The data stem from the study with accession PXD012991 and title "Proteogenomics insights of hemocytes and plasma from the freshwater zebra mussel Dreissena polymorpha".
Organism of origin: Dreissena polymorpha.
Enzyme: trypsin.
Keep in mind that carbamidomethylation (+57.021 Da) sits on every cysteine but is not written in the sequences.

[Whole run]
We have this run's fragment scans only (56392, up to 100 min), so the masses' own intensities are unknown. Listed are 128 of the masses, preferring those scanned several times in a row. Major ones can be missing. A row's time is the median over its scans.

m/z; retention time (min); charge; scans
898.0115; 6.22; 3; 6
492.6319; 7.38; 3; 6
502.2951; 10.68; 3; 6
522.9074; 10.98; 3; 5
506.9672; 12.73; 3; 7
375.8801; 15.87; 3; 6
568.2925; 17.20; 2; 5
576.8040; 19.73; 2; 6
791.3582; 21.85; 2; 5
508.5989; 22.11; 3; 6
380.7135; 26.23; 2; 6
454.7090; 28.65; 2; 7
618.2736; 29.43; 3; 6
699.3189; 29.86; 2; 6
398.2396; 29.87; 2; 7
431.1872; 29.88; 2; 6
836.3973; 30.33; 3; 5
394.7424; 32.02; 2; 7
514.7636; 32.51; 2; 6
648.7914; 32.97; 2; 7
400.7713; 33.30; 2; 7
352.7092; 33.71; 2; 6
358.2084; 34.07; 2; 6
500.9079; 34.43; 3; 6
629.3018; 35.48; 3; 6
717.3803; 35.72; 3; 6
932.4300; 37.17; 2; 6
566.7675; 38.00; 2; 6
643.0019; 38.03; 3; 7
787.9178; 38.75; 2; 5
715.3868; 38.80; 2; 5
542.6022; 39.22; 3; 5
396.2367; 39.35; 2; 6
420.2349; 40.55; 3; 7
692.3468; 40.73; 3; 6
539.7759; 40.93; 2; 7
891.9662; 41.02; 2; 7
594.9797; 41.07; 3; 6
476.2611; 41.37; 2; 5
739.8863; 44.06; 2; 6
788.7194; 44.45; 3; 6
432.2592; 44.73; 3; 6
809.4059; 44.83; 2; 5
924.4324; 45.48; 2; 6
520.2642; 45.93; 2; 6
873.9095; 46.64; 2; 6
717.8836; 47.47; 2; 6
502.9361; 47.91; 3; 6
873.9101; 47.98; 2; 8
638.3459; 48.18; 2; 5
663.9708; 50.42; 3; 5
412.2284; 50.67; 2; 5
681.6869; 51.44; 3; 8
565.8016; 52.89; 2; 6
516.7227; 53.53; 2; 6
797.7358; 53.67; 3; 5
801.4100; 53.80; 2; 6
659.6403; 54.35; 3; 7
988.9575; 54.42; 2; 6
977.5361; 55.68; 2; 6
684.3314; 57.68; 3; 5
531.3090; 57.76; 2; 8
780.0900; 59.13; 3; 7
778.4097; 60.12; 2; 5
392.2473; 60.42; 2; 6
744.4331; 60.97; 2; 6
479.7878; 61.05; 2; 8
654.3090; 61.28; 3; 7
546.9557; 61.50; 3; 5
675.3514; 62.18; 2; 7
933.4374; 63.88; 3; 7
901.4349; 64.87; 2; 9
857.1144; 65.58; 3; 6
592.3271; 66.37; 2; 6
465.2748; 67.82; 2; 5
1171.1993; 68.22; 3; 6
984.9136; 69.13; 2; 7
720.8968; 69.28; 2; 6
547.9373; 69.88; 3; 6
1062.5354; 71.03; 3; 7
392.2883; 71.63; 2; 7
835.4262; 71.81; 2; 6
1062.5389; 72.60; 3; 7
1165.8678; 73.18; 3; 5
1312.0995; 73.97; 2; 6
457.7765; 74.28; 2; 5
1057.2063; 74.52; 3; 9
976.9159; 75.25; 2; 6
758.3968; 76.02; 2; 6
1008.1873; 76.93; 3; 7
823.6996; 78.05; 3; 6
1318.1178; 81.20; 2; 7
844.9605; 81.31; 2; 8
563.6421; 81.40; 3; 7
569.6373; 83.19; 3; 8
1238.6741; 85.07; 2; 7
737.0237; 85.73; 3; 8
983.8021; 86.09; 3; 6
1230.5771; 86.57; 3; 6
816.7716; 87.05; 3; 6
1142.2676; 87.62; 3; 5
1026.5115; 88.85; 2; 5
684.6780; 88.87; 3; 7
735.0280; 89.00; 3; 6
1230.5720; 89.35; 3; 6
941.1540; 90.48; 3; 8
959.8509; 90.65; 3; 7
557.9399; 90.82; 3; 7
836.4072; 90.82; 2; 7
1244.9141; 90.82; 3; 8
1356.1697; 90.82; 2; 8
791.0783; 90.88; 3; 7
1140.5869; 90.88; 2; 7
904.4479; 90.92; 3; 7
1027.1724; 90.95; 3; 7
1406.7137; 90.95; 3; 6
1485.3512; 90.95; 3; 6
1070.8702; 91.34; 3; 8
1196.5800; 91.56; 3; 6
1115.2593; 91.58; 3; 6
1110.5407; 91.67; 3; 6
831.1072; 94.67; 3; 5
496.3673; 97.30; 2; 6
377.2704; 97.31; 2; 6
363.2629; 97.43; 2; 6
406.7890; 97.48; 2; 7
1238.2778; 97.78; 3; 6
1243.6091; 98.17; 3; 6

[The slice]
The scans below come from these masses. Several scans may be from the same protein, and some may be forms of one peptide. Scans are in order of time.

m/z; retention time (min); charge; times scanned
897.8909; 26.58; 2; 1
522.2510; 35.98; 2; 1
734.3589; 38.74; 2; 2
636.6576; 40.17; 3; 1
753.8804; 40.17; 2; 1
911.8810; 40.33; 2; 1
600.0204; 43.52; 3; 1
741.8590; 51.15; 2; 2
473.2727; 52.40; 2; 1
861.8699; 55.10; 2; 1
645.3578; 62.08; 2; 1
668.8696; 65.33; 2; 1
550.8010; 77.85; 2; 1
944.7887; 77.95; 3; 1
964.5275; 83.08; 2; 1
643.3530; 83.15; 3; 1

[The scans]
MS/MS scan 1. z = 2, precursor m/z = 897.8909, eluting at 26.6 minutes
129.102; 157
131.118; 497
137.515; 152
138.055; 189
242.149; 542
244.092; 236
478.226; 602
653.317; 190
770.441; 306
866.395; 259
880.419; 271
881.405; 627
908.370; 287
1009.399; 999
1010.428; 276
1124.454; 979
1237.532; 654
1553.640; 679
Fragment matches:
242.149 → b2+
244.092 → internal QD
478.226 → y4+
653.317 → b6-H2O+
908.370 → y8+
1124.454 → y10+
1237.532 → y11+
1553.640 → y14+
Peptide: LQDNSLDTSNNDSSER
Est. probability: 90%
Not ruled out: none found

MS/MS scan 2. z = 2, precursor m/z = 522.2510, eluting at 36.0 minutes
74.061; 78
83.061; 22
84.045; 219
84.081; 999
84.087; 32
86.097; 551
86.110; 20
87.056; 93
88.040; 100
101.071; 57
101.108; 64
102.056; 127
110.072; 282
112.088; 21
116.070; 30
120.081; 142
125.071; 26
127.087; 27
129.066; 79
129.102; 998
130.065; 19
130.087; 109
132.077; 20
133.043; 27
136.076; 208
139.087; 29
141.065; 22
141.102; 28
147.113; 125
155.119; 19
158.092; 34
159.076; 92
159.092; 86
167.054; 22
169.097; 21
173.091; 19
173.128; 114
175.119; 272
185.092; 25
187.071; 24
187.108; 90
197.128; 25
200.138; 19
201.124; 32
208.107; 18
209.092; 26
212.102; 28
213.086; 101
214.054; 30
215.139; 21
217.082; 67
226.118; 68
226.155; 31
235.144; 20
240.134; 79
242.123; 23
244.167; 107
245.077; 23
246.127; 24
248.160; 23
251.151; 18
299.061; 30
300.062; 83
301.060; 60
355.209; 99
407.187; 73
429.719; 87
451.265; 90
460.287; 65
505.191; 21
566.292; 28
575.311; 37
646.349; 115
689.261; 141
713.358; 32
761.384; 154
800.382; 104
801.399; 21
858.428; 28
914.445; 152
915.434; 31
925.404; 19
Fragment matches: no assignments
Peptide: no reliable match

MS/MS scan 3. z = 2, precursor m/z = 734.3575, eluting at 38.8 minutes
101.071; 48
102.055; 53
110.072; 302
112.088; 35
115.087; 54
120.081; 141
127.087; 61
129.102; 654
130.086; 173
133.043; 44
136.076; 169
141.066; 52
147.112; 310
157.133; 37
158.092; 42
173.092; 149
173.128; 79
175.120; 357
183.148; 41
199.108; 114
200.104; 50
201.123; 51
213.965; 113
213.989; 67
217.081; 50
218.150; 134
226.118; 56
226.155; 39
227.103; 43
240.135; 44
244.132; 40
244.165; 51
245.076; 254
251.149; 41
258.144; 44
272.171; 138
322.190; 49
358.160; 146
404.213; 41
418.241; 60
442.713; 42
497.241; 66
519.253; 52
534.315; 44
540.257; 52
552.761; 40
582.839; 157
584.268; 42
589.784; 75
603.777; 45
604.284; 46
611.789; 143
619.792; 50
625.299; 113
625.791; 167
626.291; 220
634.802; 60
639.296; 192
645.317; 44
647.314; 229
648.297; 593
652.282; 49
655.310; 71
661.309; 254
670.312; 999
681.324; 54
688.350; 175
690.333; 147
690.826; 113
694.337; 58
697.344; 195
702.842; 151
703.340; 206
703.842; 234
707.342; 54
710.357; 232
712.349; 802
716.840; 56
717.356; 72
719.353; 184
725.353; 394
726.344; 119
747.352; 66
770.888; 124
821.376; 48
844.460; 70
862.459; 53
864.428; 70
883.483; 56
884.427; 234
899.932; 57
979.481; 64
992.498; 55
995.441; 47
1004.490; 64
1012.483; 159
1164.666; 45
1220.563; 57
Fragment matches: no assignments
Peptide: unassigned

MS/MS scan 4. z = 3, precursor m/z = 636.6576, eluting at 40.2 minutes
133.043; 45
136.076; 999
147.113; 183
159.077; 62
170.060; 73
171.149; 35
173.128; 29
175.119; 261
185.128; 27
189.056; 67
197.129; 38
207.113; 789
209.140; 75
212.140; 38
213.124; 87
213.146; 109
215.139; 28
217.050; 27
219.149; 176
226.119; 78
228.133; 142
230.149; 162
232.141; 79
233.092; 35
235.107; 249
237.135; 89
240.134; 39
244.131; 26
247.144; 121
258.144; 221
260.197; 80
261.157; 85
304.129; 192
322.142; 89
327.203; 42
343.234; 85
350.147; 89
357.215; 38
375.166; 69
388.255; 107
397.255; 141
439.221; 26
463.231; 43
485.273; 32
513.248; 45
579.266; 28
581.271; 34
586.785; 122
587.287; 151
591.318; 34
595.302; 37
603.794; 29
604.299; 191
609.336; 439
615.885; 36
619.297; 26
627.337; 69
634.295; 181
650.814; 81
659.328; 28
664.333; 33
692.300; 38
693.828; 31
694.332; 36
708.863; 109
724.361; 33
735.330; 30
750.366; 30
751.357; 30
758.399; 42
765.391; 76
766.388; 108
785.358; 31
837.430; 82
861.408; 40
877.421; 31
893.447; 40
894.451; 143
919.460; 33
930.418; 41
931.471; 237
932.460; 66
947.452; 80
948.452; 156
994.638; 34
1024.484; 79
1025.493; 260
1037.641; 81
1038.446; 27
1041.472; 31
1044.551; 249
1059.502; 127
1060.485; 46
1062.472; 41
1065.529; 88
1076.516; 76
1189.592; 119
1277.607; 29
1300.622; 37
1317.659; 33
Fragment matches:
136.076 → immonium Y
147.113 → y1+
159.077 → internal SA
207.113 → a2+
228.133 → internal VQ
235.107 → b2+
240.134 → internal SAV-H2O
258.144 → internal SAV
260.197 → y2+
304.129 → b3-H2O+
322.142 → b3+
327.203 → internal VVQ
350.147 → internal HDP
357.215 → internal SAVV
375.166 → b4-H2O+
397.255 → y3+
463.231 → internal PDHI
586.785 → y10-NH3++
587.287 → y10-NH3++ M+1
591.318 → b6+
595.302 → y10++
609.336 → y5+
650.814 → y11-NH3++
659.328 → y11++
708.863 → y12++
724.361 → y6+
758.399 → y13++
837.430 → y15++
948.452 → y8+
1076.516 → y9+
1189.592 → y10+
1300.622 → y11-NH3+
1317.659 → y11+
Peptide: AYSAVVQLQSHDPDHIK
Est. probability: 99%
Not ruled out: none found

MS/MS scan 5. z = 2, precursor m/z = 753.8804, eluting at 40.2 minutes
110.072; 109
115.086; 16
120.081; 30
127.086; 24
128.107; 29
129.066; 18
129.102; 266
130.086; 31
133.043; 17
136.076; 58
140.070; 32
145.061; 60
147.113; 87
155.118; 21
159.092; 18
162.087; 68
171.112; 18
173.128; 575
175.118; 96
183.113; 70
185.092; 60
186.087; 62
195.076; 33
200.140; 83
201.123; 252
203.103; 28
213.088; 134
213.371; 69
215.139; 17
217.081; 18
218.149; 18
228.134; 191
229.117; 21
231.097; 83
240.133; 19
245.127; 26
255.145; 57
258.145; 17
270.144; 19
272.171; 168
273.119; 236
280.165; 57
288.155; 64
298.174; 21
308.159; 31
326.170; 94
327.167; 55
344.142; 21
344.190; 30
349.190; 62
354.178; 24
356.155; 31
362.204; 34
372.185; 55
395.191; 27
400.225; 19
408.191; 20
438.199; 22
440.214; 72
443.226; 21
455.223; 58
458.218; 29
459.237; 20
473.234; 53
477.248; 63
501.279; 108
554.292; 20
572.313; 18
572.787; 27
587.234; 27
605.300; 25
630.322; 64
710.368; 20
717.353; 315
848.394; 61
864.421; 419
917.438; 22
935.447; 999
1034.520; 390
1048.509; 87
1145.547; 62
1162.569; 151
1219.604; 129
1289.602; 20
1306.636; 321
Fragment matches:
120.081 → immonium F
145.061 → internal SG
171.112 → internal VA
173.128 → a2+
175.118 → y1+
183.113 → b2-H2O+
186.087 → internal GQ
200.140 → internal QV-CO
201.123 → b2+
217.081 → internal SE
228.134 → internal QV
255.145 → y2-NH3+
270.144 → b3-H2O+
272.171 → y2+
273.119 → internal SGQ
288.155 → b3+
327.167 → b4-H2O+
372.185 → internal VSGQ
400.225 → y3+
455.223 → b5-H2O+
473.234 → b5+
501.279 → y4+
554.292 → b6-H2O+
572.787 → y10-H2O++
630.322 → y5+
717.353 → y6+
864.421 → y7+
917.438 → y8-H2O+
935.447 → y8+
1034.520 → y9+
1145.547 → y10-NH3+
1162.569 → y10+
1219.604 → y11+
1289.602 → y12-NH3+
1306.636 → y12+
Peptide: TVSGQVAFSETQPR
Est. probability: 99%
Not ruled out: none found
Apparently also in the isolation window: ETINISNEQQMAK, charge 2, m/z 753.37; its peaks: y1+ 147.113, y2+ 218.149, b2+ 231.097, y3+ 349.190, y4+ 477.248, y7+ 848.394, y9+ 1048.509

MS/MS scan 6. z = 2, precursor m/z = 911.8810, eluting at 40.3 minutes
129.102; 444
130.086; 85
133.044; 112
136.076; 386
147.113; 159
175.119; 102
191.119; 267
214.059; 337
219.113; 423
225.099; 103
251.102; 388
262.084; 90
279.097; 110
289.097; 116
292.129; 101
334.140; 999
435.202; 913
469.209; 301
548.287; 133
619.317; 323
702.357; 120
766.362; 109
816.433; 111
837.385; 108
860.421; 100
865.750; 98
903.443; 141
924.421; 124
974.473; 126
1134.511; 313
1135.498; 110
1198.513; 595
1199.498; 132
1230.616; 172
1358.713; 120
Fragment matches:
129.102 → y1-H2O+
130.086 → y1-NH3+
133.044 → immonium C(cam)
136.076 → immonium Y
147.113 → y1+
191.119 → a2+
219.113 → b2+
251.102 → internal DY-CO
279.097 → internal DY
289.097 → internal QC
292.129 → internal YQ
334.140 → b3+
435.202 → y3+
548.287 → y4+
619.317 → y5+
702.357 → y6-CH4SO+
766.362 → y6+
837.385 → y7+
924.421 → y8+
974.473 → y9-CH4SO+
1198.513 → y10+
Peptide: FADYQCNSAM[+15.9949]AICQK
Est. probability: 99%
Not ruled out: none found

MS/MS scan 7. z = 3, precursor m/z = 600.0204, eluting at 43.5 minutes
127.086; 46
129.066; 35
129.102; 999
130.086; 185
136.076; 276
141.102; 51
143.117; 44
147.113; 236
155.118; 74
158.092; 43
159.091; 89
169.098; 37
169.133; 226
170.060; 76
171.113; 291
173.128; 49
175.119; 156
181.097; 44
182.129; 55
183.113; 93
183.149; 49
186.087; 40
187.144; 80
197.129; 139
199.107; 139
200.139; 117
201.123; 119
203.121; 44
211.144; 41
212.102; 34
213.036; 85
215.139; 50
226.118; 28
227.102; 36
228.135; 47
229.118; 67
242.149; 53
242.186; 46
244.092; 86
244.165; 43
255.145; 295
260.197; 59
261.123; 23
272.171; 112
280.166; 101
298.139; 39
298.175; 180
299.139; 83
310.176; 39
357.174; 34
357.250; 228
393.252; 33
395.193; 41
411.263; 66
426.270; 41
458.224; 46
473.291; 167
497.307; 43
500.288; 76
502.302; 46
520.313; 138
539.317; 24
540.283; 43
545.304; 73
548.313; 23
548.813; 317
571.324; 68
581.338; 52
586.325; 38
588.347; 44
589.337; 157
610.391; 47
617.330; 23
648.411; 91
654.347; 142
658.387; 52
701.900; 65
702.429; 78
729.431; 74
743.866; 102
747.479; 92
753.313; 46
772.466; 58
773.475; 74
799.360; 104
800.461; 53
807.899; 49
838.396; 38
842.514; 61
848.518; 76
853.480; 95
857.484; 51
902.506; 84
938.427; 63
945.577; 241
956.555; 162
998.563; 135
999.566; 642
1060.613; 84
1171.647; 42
Fragment matches:
129.102 → y1-H2O+
130.086 → y1-NH3+
136.076 → immonium Y
147.113 → y1+
182.129 → b2-H2O+
183.113 → b2-NH3+
200.139 → b2+
242.186 → y2-H2O+
260.197 → y2+
280.166 → b3-NH3+
298.175 → internal PVT
357.174 → internal LQD
357.250 → y3+
411.263 → internal PVTL
426.270 → internal PTVK
458.224 → internal TLQD
473.291 → y8++
497.307 → b5+
502.302 → y4-H2O+
520.313 → y4+
539.317 → internal PVTLQ
586.325 → y10-NH3++
589.337 → internal PTVKY
610.391 → b6+
648.411 → y5+
654.347 → internal PVTLQD
701.900 → y12++
747.479 → y6+
848.518 → y7+
853.480 → b8+
945.577 → y8+
1060.613 → y9+
1171.647 → y10-NH3+
Peptide: KAPVTLQDPTVKYPLK
Est. probability: 99%
Not ruled out: none found

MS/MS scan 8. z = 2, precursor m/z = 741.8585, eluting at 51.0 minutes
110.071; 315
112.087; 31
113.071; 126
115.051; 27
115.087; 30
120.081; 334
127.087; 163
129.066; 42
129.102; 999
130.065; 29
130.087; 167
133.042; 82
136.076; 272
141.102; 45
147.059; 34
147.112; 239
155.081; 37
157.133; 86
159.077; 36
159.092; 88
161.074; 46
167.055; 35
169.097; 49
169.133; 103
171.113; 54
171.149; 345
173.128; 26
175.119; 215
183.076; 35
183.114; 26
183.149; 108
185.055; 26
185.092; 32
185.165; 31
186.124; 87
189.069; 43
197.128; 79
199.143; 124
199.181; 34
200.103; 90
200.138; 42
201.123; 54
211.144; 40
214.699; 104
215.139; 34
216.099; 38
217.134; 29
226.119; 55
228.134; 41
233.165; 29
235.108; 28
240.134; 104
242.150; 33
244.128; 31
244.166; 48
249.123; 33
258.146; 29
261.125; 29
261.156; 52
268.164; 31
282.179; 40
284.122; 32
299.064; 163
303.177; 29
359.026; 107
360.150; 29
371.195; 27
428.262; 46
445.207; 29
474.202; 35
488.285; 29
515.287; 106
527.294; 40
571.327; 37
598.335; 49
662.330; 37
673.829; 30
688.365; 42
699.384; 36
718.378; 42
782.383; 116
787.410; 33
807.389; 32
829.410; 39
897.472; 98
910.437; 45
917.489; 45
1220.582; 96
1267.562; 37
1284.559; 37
Fragment matches: no assignments
Peptide: unidentified

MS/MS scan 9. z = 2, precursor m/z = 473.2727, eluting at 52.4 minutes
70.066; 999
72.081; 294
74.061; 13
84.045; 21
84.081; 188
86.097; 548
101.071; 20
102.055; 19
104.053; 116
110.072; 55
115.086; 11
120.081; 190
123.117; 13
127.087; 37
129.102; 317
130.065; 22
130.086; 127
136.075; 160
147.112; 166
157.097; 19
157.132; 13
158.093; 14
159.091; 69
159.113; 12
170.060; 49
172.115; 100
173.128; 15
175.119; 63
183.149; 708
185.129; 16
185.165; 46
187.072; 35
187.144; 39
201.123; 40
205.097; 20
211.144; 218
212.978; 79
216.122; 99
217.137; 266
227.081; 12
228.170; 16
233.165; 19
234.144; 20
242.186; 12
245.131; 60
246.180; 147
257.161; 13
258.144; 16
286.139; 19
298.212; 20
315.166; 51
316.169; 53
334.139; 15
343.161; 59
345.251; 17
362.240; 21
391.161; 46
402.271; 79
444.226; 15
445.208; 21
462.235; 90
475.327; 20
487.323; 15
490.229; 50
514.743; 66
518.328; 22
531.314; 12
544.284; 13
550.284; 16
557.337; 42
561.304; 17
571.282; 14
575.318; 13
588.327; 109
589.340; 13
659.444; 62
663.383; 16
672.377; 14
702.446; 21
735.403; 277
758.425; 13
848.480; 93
Fragment matches:
70.066 → immonium P
72.081 → immonium V
84.045 → immonium E-H2O
84.081 → immonium K-NH3
86.097 → immonium L/I
102.055 → immonium E
120.081 → immonium F
129.102 → y1-H2O+
130.086 → y1-NH3+
147.112 → y1+
157.097 → internal GV
183.149 → a2+
187.072 → internal GE
205.097 → internal FG
211.144 → b2+
228.170 → y2-H2O+
246.180 → y2+
286.139 → internal EGV
334.139 → internal FGE
343.161 → internal GEGV
345.251 → y3+
391.161 → internal FGEG
402.271 → y4+
531.314 → y5+
544.284 → b5+
588.327 → y6+
735.403 → y7+
848.480 → y8+
Peptide: PLFGEGVVK
Est. probability: 99%
Not ruled out: none found

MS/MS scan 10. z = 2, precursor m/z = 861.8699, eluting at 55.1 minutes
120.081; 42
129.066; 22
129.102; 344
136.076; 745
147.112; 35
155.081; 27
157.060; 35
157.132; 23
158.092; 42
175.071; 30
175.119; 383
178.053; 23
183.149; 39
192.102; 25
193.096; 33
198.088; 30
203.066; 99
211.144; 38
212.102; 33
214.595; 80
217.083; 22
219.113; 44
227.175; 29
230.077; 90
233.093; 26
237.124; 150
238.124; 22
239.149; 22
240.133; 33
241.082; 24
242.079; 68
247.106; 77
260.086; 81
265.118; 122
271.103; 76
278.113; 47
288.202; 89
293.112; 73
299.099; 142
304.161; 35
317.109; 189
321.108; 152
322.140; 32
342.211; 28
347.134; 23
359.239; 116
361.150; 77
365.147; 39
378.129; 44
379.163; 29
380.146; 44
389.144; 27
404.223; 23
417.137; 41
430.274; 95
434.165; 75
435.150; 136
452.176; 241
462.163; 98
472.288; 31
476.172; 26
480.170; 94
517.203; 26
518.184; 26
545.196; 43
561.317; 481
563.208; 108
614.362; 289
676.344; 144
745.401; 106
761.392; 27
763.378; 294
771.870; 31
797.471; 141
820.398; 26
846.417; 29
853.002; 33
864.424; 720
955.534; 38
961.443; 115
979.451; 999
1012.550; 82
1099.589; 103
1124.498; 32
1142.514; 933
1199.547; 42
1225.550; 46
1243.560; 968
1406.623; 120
Fragment matches:
136.076 → immonium Y
158.092 → y1-NH3+
175.071 → a2+
175.119 → y1+
203.066 → b2+
217.083 → internal DT
230.077 → internal DGG
237.124 → internal YT-CO
238.124 → internal YT-CO M+1
242.079 → b3-H2O+
247.106 → internal YT-H2O
260.086 → b3+
265.118 → internal YT
278.113 → internal GGY
288.202 → y2+
299.099 → b4-H2O+
317.109 → b4+
322.140 → internal GYT
342.211 → y3-NH3+
359.239 → y3+
379.163 → internal GGYT
380.146 → internal TYD
430.274 → y4+
452.176 → a5+
462.163 → b5-H2O+
480.170 → b5+
561.317 → y5+
563.208 → b6-H2O+
676.344 → y6+
763.378 → y7+
846.417 → y8-H2O+
864.424 → y8+
961.443 → y9-H2O+
979.451 → y9+
1124.498 → y10-H2O+
1142.514 → y10+
1225.550 → y11-H2O+
1243.560 → y11+
1406.623 → y12+
Peptide: SDGGYTYDTSDMAAIR
Est. probability: 99%
Not ruled out: none found

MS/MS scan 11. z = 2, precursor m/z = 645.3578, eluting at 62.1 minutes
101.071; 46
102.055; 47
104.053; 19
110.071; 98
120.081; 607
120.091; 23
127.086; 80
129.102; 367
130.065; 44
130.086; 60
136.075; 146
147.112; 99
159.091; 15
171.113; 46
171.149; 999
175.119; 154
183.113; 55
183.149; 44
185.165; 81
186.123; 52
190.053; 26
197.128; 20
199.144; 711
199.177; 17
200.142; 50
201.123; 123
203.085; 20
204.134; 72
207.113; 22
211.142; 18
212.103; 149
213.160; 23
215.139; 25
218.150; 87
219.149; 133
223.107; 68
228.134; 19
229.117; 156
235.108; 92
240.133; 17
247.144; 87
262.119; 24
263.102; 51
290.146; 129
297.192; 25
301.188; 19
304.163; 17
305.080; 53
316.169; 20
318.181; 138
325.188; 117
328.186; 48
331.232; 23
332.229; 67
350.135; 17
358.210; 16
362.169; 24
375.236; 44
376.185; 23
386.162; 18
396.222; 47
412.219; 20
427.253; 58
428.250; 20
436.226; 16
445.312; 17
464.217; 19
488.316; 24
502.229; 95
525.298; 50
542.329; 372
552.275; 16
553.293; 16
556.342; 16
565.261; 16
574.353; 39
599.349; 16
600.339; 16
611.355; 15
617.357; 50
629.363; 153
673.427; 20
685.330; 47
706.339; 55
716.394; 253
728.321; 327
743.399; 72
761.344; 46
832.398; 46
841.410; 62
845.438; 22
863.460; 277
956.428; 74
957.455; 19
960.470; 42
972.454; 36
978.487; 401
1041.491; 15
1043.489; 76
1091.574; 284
Fragment matches:
120.081 → immonium F
129.102 → y1-H2O+
130.086 → y1-NH3+
147.112 → y1+
171.149 → a2+
185.165 → internal VI-CO
199.144 → b2+
201.123 → y2-NH3+
207.113 → internal FS-CO
212.103 → internal PN
213.160 → internal VI
218.150 → y2+
228.134 → internal NI
229.117 → internal ID
235.108 → internal FS
263.102 → internal DF
325.188 → internal PNI
328.186 → internal VID
331.232 → y3+
350.135 → internal DFS
376.185 → internal IDF
396.222 → internal PNIA
412.219 → internal SPNI
427.253 → b4+
428.250 → y4-NH3+
525.298 → y5-NH3+
542.329 → y5+
611.355 → y6-H2O+
629.363 → y6+
716.394 → y7+
845.438 → b8+
863.460 → y8+
960.470 → y9-H2O+
978.487 → y9+
1091.574 → y10+
Peptide: VVIDFSSPNIAK
Est. probability: 99%
Not ruled out: none found

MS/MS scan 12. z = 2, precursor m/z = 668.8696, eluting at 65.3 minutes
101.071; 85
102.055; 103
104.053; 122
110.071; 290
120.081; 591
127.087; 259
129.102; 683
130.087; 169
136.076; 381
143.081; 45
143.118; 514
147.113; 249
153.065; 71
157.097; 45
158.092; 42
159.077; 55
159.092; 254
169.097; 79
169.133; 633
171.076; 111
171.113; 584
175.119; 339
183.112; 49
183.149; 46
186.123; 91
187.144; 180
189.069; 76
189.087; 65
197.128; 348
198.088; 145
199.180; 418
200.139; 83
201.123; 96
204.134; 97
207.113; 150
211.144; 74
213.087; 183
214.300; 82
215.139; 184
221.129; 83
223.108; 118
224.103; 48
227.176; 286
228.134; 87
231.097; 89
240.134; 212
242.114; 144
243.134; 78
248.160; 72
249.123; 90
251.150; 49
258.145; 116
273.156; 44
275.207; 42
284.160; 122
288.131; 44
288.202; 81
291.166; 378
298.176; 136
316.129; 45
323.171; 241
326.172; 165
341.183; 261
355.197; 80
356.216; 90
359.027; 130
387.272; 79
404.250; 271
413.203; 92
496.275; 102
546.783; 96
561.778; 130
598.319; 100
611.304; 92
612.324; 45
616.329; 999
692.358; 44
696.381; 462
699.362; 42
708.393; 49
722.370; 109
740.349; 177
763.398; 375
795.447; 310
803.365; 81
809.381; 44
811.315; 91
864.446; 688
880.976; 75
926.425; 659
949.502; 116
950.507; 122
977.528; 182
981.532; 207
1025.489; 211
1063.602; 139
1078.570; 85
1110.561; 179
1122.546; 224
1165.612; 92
Fragment matches:
102.055 → immonium E
110.071 → immonium H
158.092 → y1-NH3+
159.092 → immonium W
175.119 → y1+
199.180 → a2+
227.176 → b2+
288.202 → y2+
356.216 → b3+
387.272 → y3+
546.783 → y9-H2O++
612.324 → y10++
696.381 → y6+
795.447 → y7+
981.532 → y8+
1110.561 → y9+
Peptide: LLEWVGHDVLR
Est. probability: 95%
Not ruled out: none found
Apparently also in the isolation window: VASTITFPDISGK, charge 2, m/z 668.36; its peaks: y1+ 147.113, b2+ 171.113, y2+ 204.134, b3+ 258.145, y3+ 291.166, y4+ 404.250, y6+ 616.329, y7+ 763.398, y8+ 864.446, y9+ 977.528, y11+ 1165.612

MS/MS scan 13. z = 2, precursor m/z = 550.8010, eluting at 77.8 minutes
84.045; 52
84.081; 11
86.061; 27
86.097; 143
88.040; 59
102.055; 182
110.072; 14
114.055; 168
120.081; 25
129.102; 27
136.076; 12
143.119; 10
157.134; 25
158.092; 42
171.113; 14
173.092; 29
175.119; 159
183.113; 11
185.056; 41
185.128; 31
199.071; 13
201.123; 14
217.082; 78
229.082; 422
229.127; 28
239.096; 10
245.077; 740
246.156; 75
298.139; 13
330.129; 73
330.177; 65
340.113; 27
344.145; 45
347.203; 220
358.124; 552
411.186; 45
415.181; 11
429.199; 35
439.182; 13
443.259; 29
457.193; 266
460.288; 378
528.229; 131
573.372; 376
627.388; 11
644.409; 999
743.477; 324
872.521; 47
Fragment matches:
84.045 → immonium E-H2O
86.061 → a1+
86.097 → immonium L/I
88.040 → immonium D
102.055 → immonium E
114.055 → b1+
143.119 → internal VA-CO
157.134 → internal AI-CO
158.092 → y1-NH3+
171.113 → internal VA
173.092 → internal TA
175.119 → y1+
185.128 → internal AI
217.082 → internal DE-CO
229.082 → b2+
229.127 → y2-NH3+
245.077 → internal DE
246.156 → y2+
330.129 → a3+
330.177 → y3-NH3+
340.113 → b3-H2O+
344.145 → internal DEV
347.203 → y3+
358.124 → b3+
415.181 → internal DEVA
429.199 → a4+
439.182 → b4-H2O+
443.259 → y4-NH3+
457.193 → b4+
460.288 → y4+
528.229 → b5+
573.372 → y5+
627.388 → y6-NH3+
644.409 → y6+
743.477 → y7+
872.521 → y8+
Peptide: [+42.0106]-ADEVAILTAR
Est. probability: 99%
Not ruled out: none found

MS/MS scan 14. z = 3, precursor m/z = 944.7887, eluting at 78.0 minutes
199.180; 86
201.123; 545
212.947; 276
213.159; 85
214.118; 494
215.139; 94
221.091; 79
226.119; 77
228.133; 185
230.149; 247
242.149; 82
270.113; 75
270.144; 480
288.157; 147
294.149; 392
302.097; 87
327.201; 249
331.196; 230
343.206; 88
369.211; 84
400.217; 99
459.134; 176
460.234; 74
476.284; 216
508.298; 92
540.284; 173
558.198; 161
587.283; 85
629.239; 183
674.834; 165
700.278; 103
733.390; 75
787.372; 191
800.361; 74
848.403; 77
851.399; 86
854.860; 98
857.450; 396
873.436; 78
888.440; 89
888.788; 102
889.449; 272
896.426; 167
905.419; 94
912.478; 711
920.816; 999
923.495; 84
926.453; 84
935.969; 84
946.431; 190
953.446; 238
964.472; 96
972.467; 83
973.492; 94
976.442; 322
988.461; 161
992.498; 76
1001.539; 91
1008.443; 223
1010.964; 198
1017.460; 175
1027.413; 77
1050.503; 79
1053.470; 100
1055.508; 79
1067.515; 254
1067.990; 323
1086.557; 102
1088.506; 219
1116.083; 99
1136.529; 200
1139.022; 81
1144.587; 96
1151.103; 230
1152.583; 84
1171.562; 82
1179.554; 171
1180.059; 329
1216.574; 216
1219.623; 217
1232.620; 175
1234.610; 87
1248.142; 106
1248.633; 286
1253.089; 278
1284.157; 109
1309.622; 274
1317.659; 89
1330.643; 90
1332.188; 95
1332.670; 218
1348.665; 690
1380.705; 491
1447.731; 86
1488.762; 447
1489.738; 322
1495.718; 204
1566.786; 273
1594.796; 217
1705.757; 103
Fragment matches: no assignments
Peptide: unassigned

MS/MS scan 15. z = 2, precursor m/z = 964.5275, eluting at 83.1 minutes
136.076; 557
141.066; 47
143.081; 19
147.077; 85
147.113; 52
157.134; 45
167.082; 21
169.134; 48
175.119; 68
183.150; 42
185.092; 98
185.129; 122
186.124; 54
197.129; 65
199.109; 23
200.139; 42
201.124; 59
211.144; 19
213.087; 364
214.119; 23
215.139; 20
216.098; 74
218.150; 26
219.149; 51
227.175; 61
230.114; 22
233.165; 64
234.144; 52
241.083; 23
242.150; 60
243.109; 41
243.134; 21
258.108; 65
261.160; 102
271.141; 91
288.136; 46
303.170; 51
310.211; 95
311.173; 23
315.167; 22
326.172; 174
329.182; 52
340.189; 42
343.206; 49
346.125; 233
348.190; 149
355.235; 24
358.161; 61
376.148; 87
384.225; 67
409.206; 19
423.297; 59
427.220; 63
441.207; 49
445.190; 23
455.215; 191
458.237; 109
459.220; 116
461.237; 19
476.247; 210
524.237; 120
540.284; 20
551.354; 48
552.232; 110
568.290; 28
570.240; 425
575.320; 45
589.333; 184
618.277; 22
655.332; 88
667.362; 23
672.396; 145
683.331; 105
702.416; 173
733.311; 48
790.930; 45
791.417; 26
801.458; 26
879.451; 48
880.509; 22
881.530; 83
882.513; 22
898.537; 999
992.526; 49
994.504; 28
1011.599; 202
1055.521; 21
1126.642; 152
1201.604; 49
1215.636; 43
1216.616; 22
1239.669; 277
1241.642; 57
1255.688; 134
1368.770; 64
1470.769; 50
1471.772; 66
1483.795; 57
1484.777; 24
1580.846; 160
Fragment matches:
136.076 → immonium Y
147.113 → y1+
157.134 → a2+
185.129 → b2+
234.144 → y2+
310.211 → internal IPV
326.172 → internal PDL
348.190 → b3+
355.235 → internal LIQ
358.161 → internal DLE
376.148 → internal YPD
423.297 → internal IPVL
455.215 → internal PDLE
458.237 → y4-H2O+
459.220 → y4-NH3+
476.247 → y4+
551.354 → internal PVLIQ
570.240 → internal PDLED
589.333 → y5+
702.416 → y6+
790.930 → y14++
898.537 → y8+
1126.642 → y10+
1255.688 → y11+
1368.770 → y12+
1483.795 → y13+
1580.846 → b14+
Peptide: LAYPDLEDIPVLIQNSK
Est. probability: 99%
Not ruled out: none found

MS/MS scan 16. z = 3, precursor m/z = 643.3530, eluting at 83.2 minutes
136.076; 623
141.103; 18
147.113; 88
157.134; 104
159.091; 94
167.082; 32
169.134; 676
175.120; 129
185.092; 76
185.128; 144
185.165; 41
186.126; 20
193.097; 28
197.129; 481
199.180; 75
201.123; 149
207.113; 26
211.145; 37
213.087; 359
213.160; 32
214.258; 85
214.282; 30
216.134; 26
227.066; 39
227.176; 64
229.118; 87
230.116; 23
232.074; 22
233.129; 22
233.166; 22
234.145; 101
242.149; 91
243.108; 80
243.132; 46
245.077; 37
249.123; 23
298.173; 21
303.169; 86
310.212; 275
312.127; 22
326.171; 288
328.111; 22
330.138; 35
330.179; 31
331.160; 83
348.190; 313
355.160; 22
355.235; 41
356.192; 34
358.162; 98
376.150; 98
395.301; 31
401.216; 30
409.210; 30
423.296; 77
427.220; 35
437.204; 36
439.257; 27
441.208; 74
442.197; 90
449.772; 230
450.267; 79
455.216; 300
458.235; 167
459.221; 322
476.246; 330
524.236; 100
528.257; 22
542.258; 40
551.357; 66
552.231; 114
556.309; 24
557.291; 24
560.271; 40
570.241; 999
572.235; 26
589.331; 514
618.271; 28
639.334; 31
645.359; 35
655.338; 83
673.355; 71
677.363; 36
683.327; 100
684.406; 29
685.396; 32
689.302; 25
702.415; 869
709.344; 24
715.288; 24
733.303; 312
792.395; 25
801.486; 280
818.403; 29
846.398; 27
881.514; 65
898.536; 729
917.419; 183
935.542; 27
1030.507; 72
Same neutral mass as scan 15, in a different charge state and at about the same time. Shared peaks include scan 15's b2+, b3+, y1+, y2+, y4+, y5+, y6+ and y8+.
Fragment matches:
136.076 → immonium Y
147.113 → y1+
157.134 → a2+
169.134 → internal PV-CO
185.092 → internal PD-CO
185.128 → b2+
185.165 → internal VL-CO
197.129 → internal PV
199.180 → internal LI-CO
201.123 → internal DL-CO
211.145 → internal IP
213.087 → internal PD
213.160 → internal VL
216.134 → y2-H2O+
227.066 → internal ED-H2O
227.176 → internal LI
229.118 → internal DL
230.116 → y4-NH3++
234.145 → y2+
242.149 → internal IQ
243.108 → internal QN
243.132 → internal LE
245.077 → internal ED
310.212 → internal IPV
326.171 → internal PDL
330.138 → internal QNS
330.179 → b3-H2O+
331.160 → y3-NH3+
348.190 → b3+
355.235 → internal LIQ
356.192 → internal IQN
358.162 → internal DLE
376.150 → internal YPD
423.296 → internal IPVL
449.772 → y8++
455.216 → internal PDLE
458.235 → y4-H2O+
459.221 → y4-NH3+
476.246 → y4+
542.258 → b5-H2O+
551.357 → internal PVLIQ
560.271 → b5+
570.241 → internal PDLED
589.331 → y5+
645.359 → a6+
673.355 → b6+
683.327 → internal PDLEDI
684.406 → y6-H2O+
702.415 → y6+
801.486 → y7+
881.514 → y8-NH3+
898.536 → y8+
917.419 → b8+
1030.507 → b9+
Peptide: LAYPDLEDIPVLIQNSK
Est. probability: 99%
Not ruled out: none found

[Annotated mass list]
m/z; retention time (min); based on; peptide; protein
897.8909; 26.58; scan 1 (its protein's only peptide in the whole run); LQDNSLDTSNNDSSER; E3 ubiquitin-protein ligase (A0A9D4G3L2) (rests on one peptide)
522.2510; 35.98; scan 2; unassigned; -
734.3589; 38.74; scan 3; unassigned; -
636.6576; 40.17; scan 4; AYSAVVQLQSHDPDHIK; arginine--tRNA ligase (A0A9D4K7R2)
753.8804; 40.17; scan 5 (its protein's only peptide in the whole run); TVSGQVAFSETQPR; Protein SSUH2 homolog (A0A9D4GND5) (rests on one peptide)
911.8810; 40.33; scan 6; FADYQCNSAM[+15.9949]AICQK; arginine--tRNA ligase (A0A9D4K7R2)
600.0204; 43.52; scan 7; KAPVTLQDPTVKYPLK; FAD-binding FR-type domain-containing protein (A0A9D4RST1)
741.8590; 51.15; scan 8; unassigned; -
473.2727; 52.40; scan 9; PLFGEGVVK; Calpain catalytic domain-containing protein (A0A9D4G2D6)
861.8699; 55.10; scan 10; SDGGYTYDTSDMAAIR; arginine--tRNA ligase (A0A9D4K7R2)
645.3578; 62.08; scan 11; VVIDFSSPNIAK; arginine--tRNA ligase (A0A9D4K7R2)
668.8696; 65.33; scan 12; LLEWVGHDVLR; arginine--tRNA ligase (A0A9D4K7R2)
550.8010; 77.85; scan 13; [+42.0106]-ADEVAILTAR; arginine--tRNA ligase (A0A9D4K7R2)
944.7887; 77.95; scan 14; unassigned; -
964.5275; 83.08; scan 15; LAYPDLEDIPVLIQNSK; arginine--tRNA ligase (A0A9D4K7R2)
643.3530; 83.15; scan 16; LAYPDLEDIPVLIQNSK; arginine--tRNA ligase (A0A9D4K7R2)

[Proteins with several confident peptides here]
- Scans 4, 6, 10, 11, 12, 13, 15 and 16: 7 peptides of arginine--tRNA ligase (DPMN_108013, A0A9D4K7R2). These scans cover residues 2-11, 94-125, 195-206, 225-235, 291-307 and 379-394 of its 450 residues.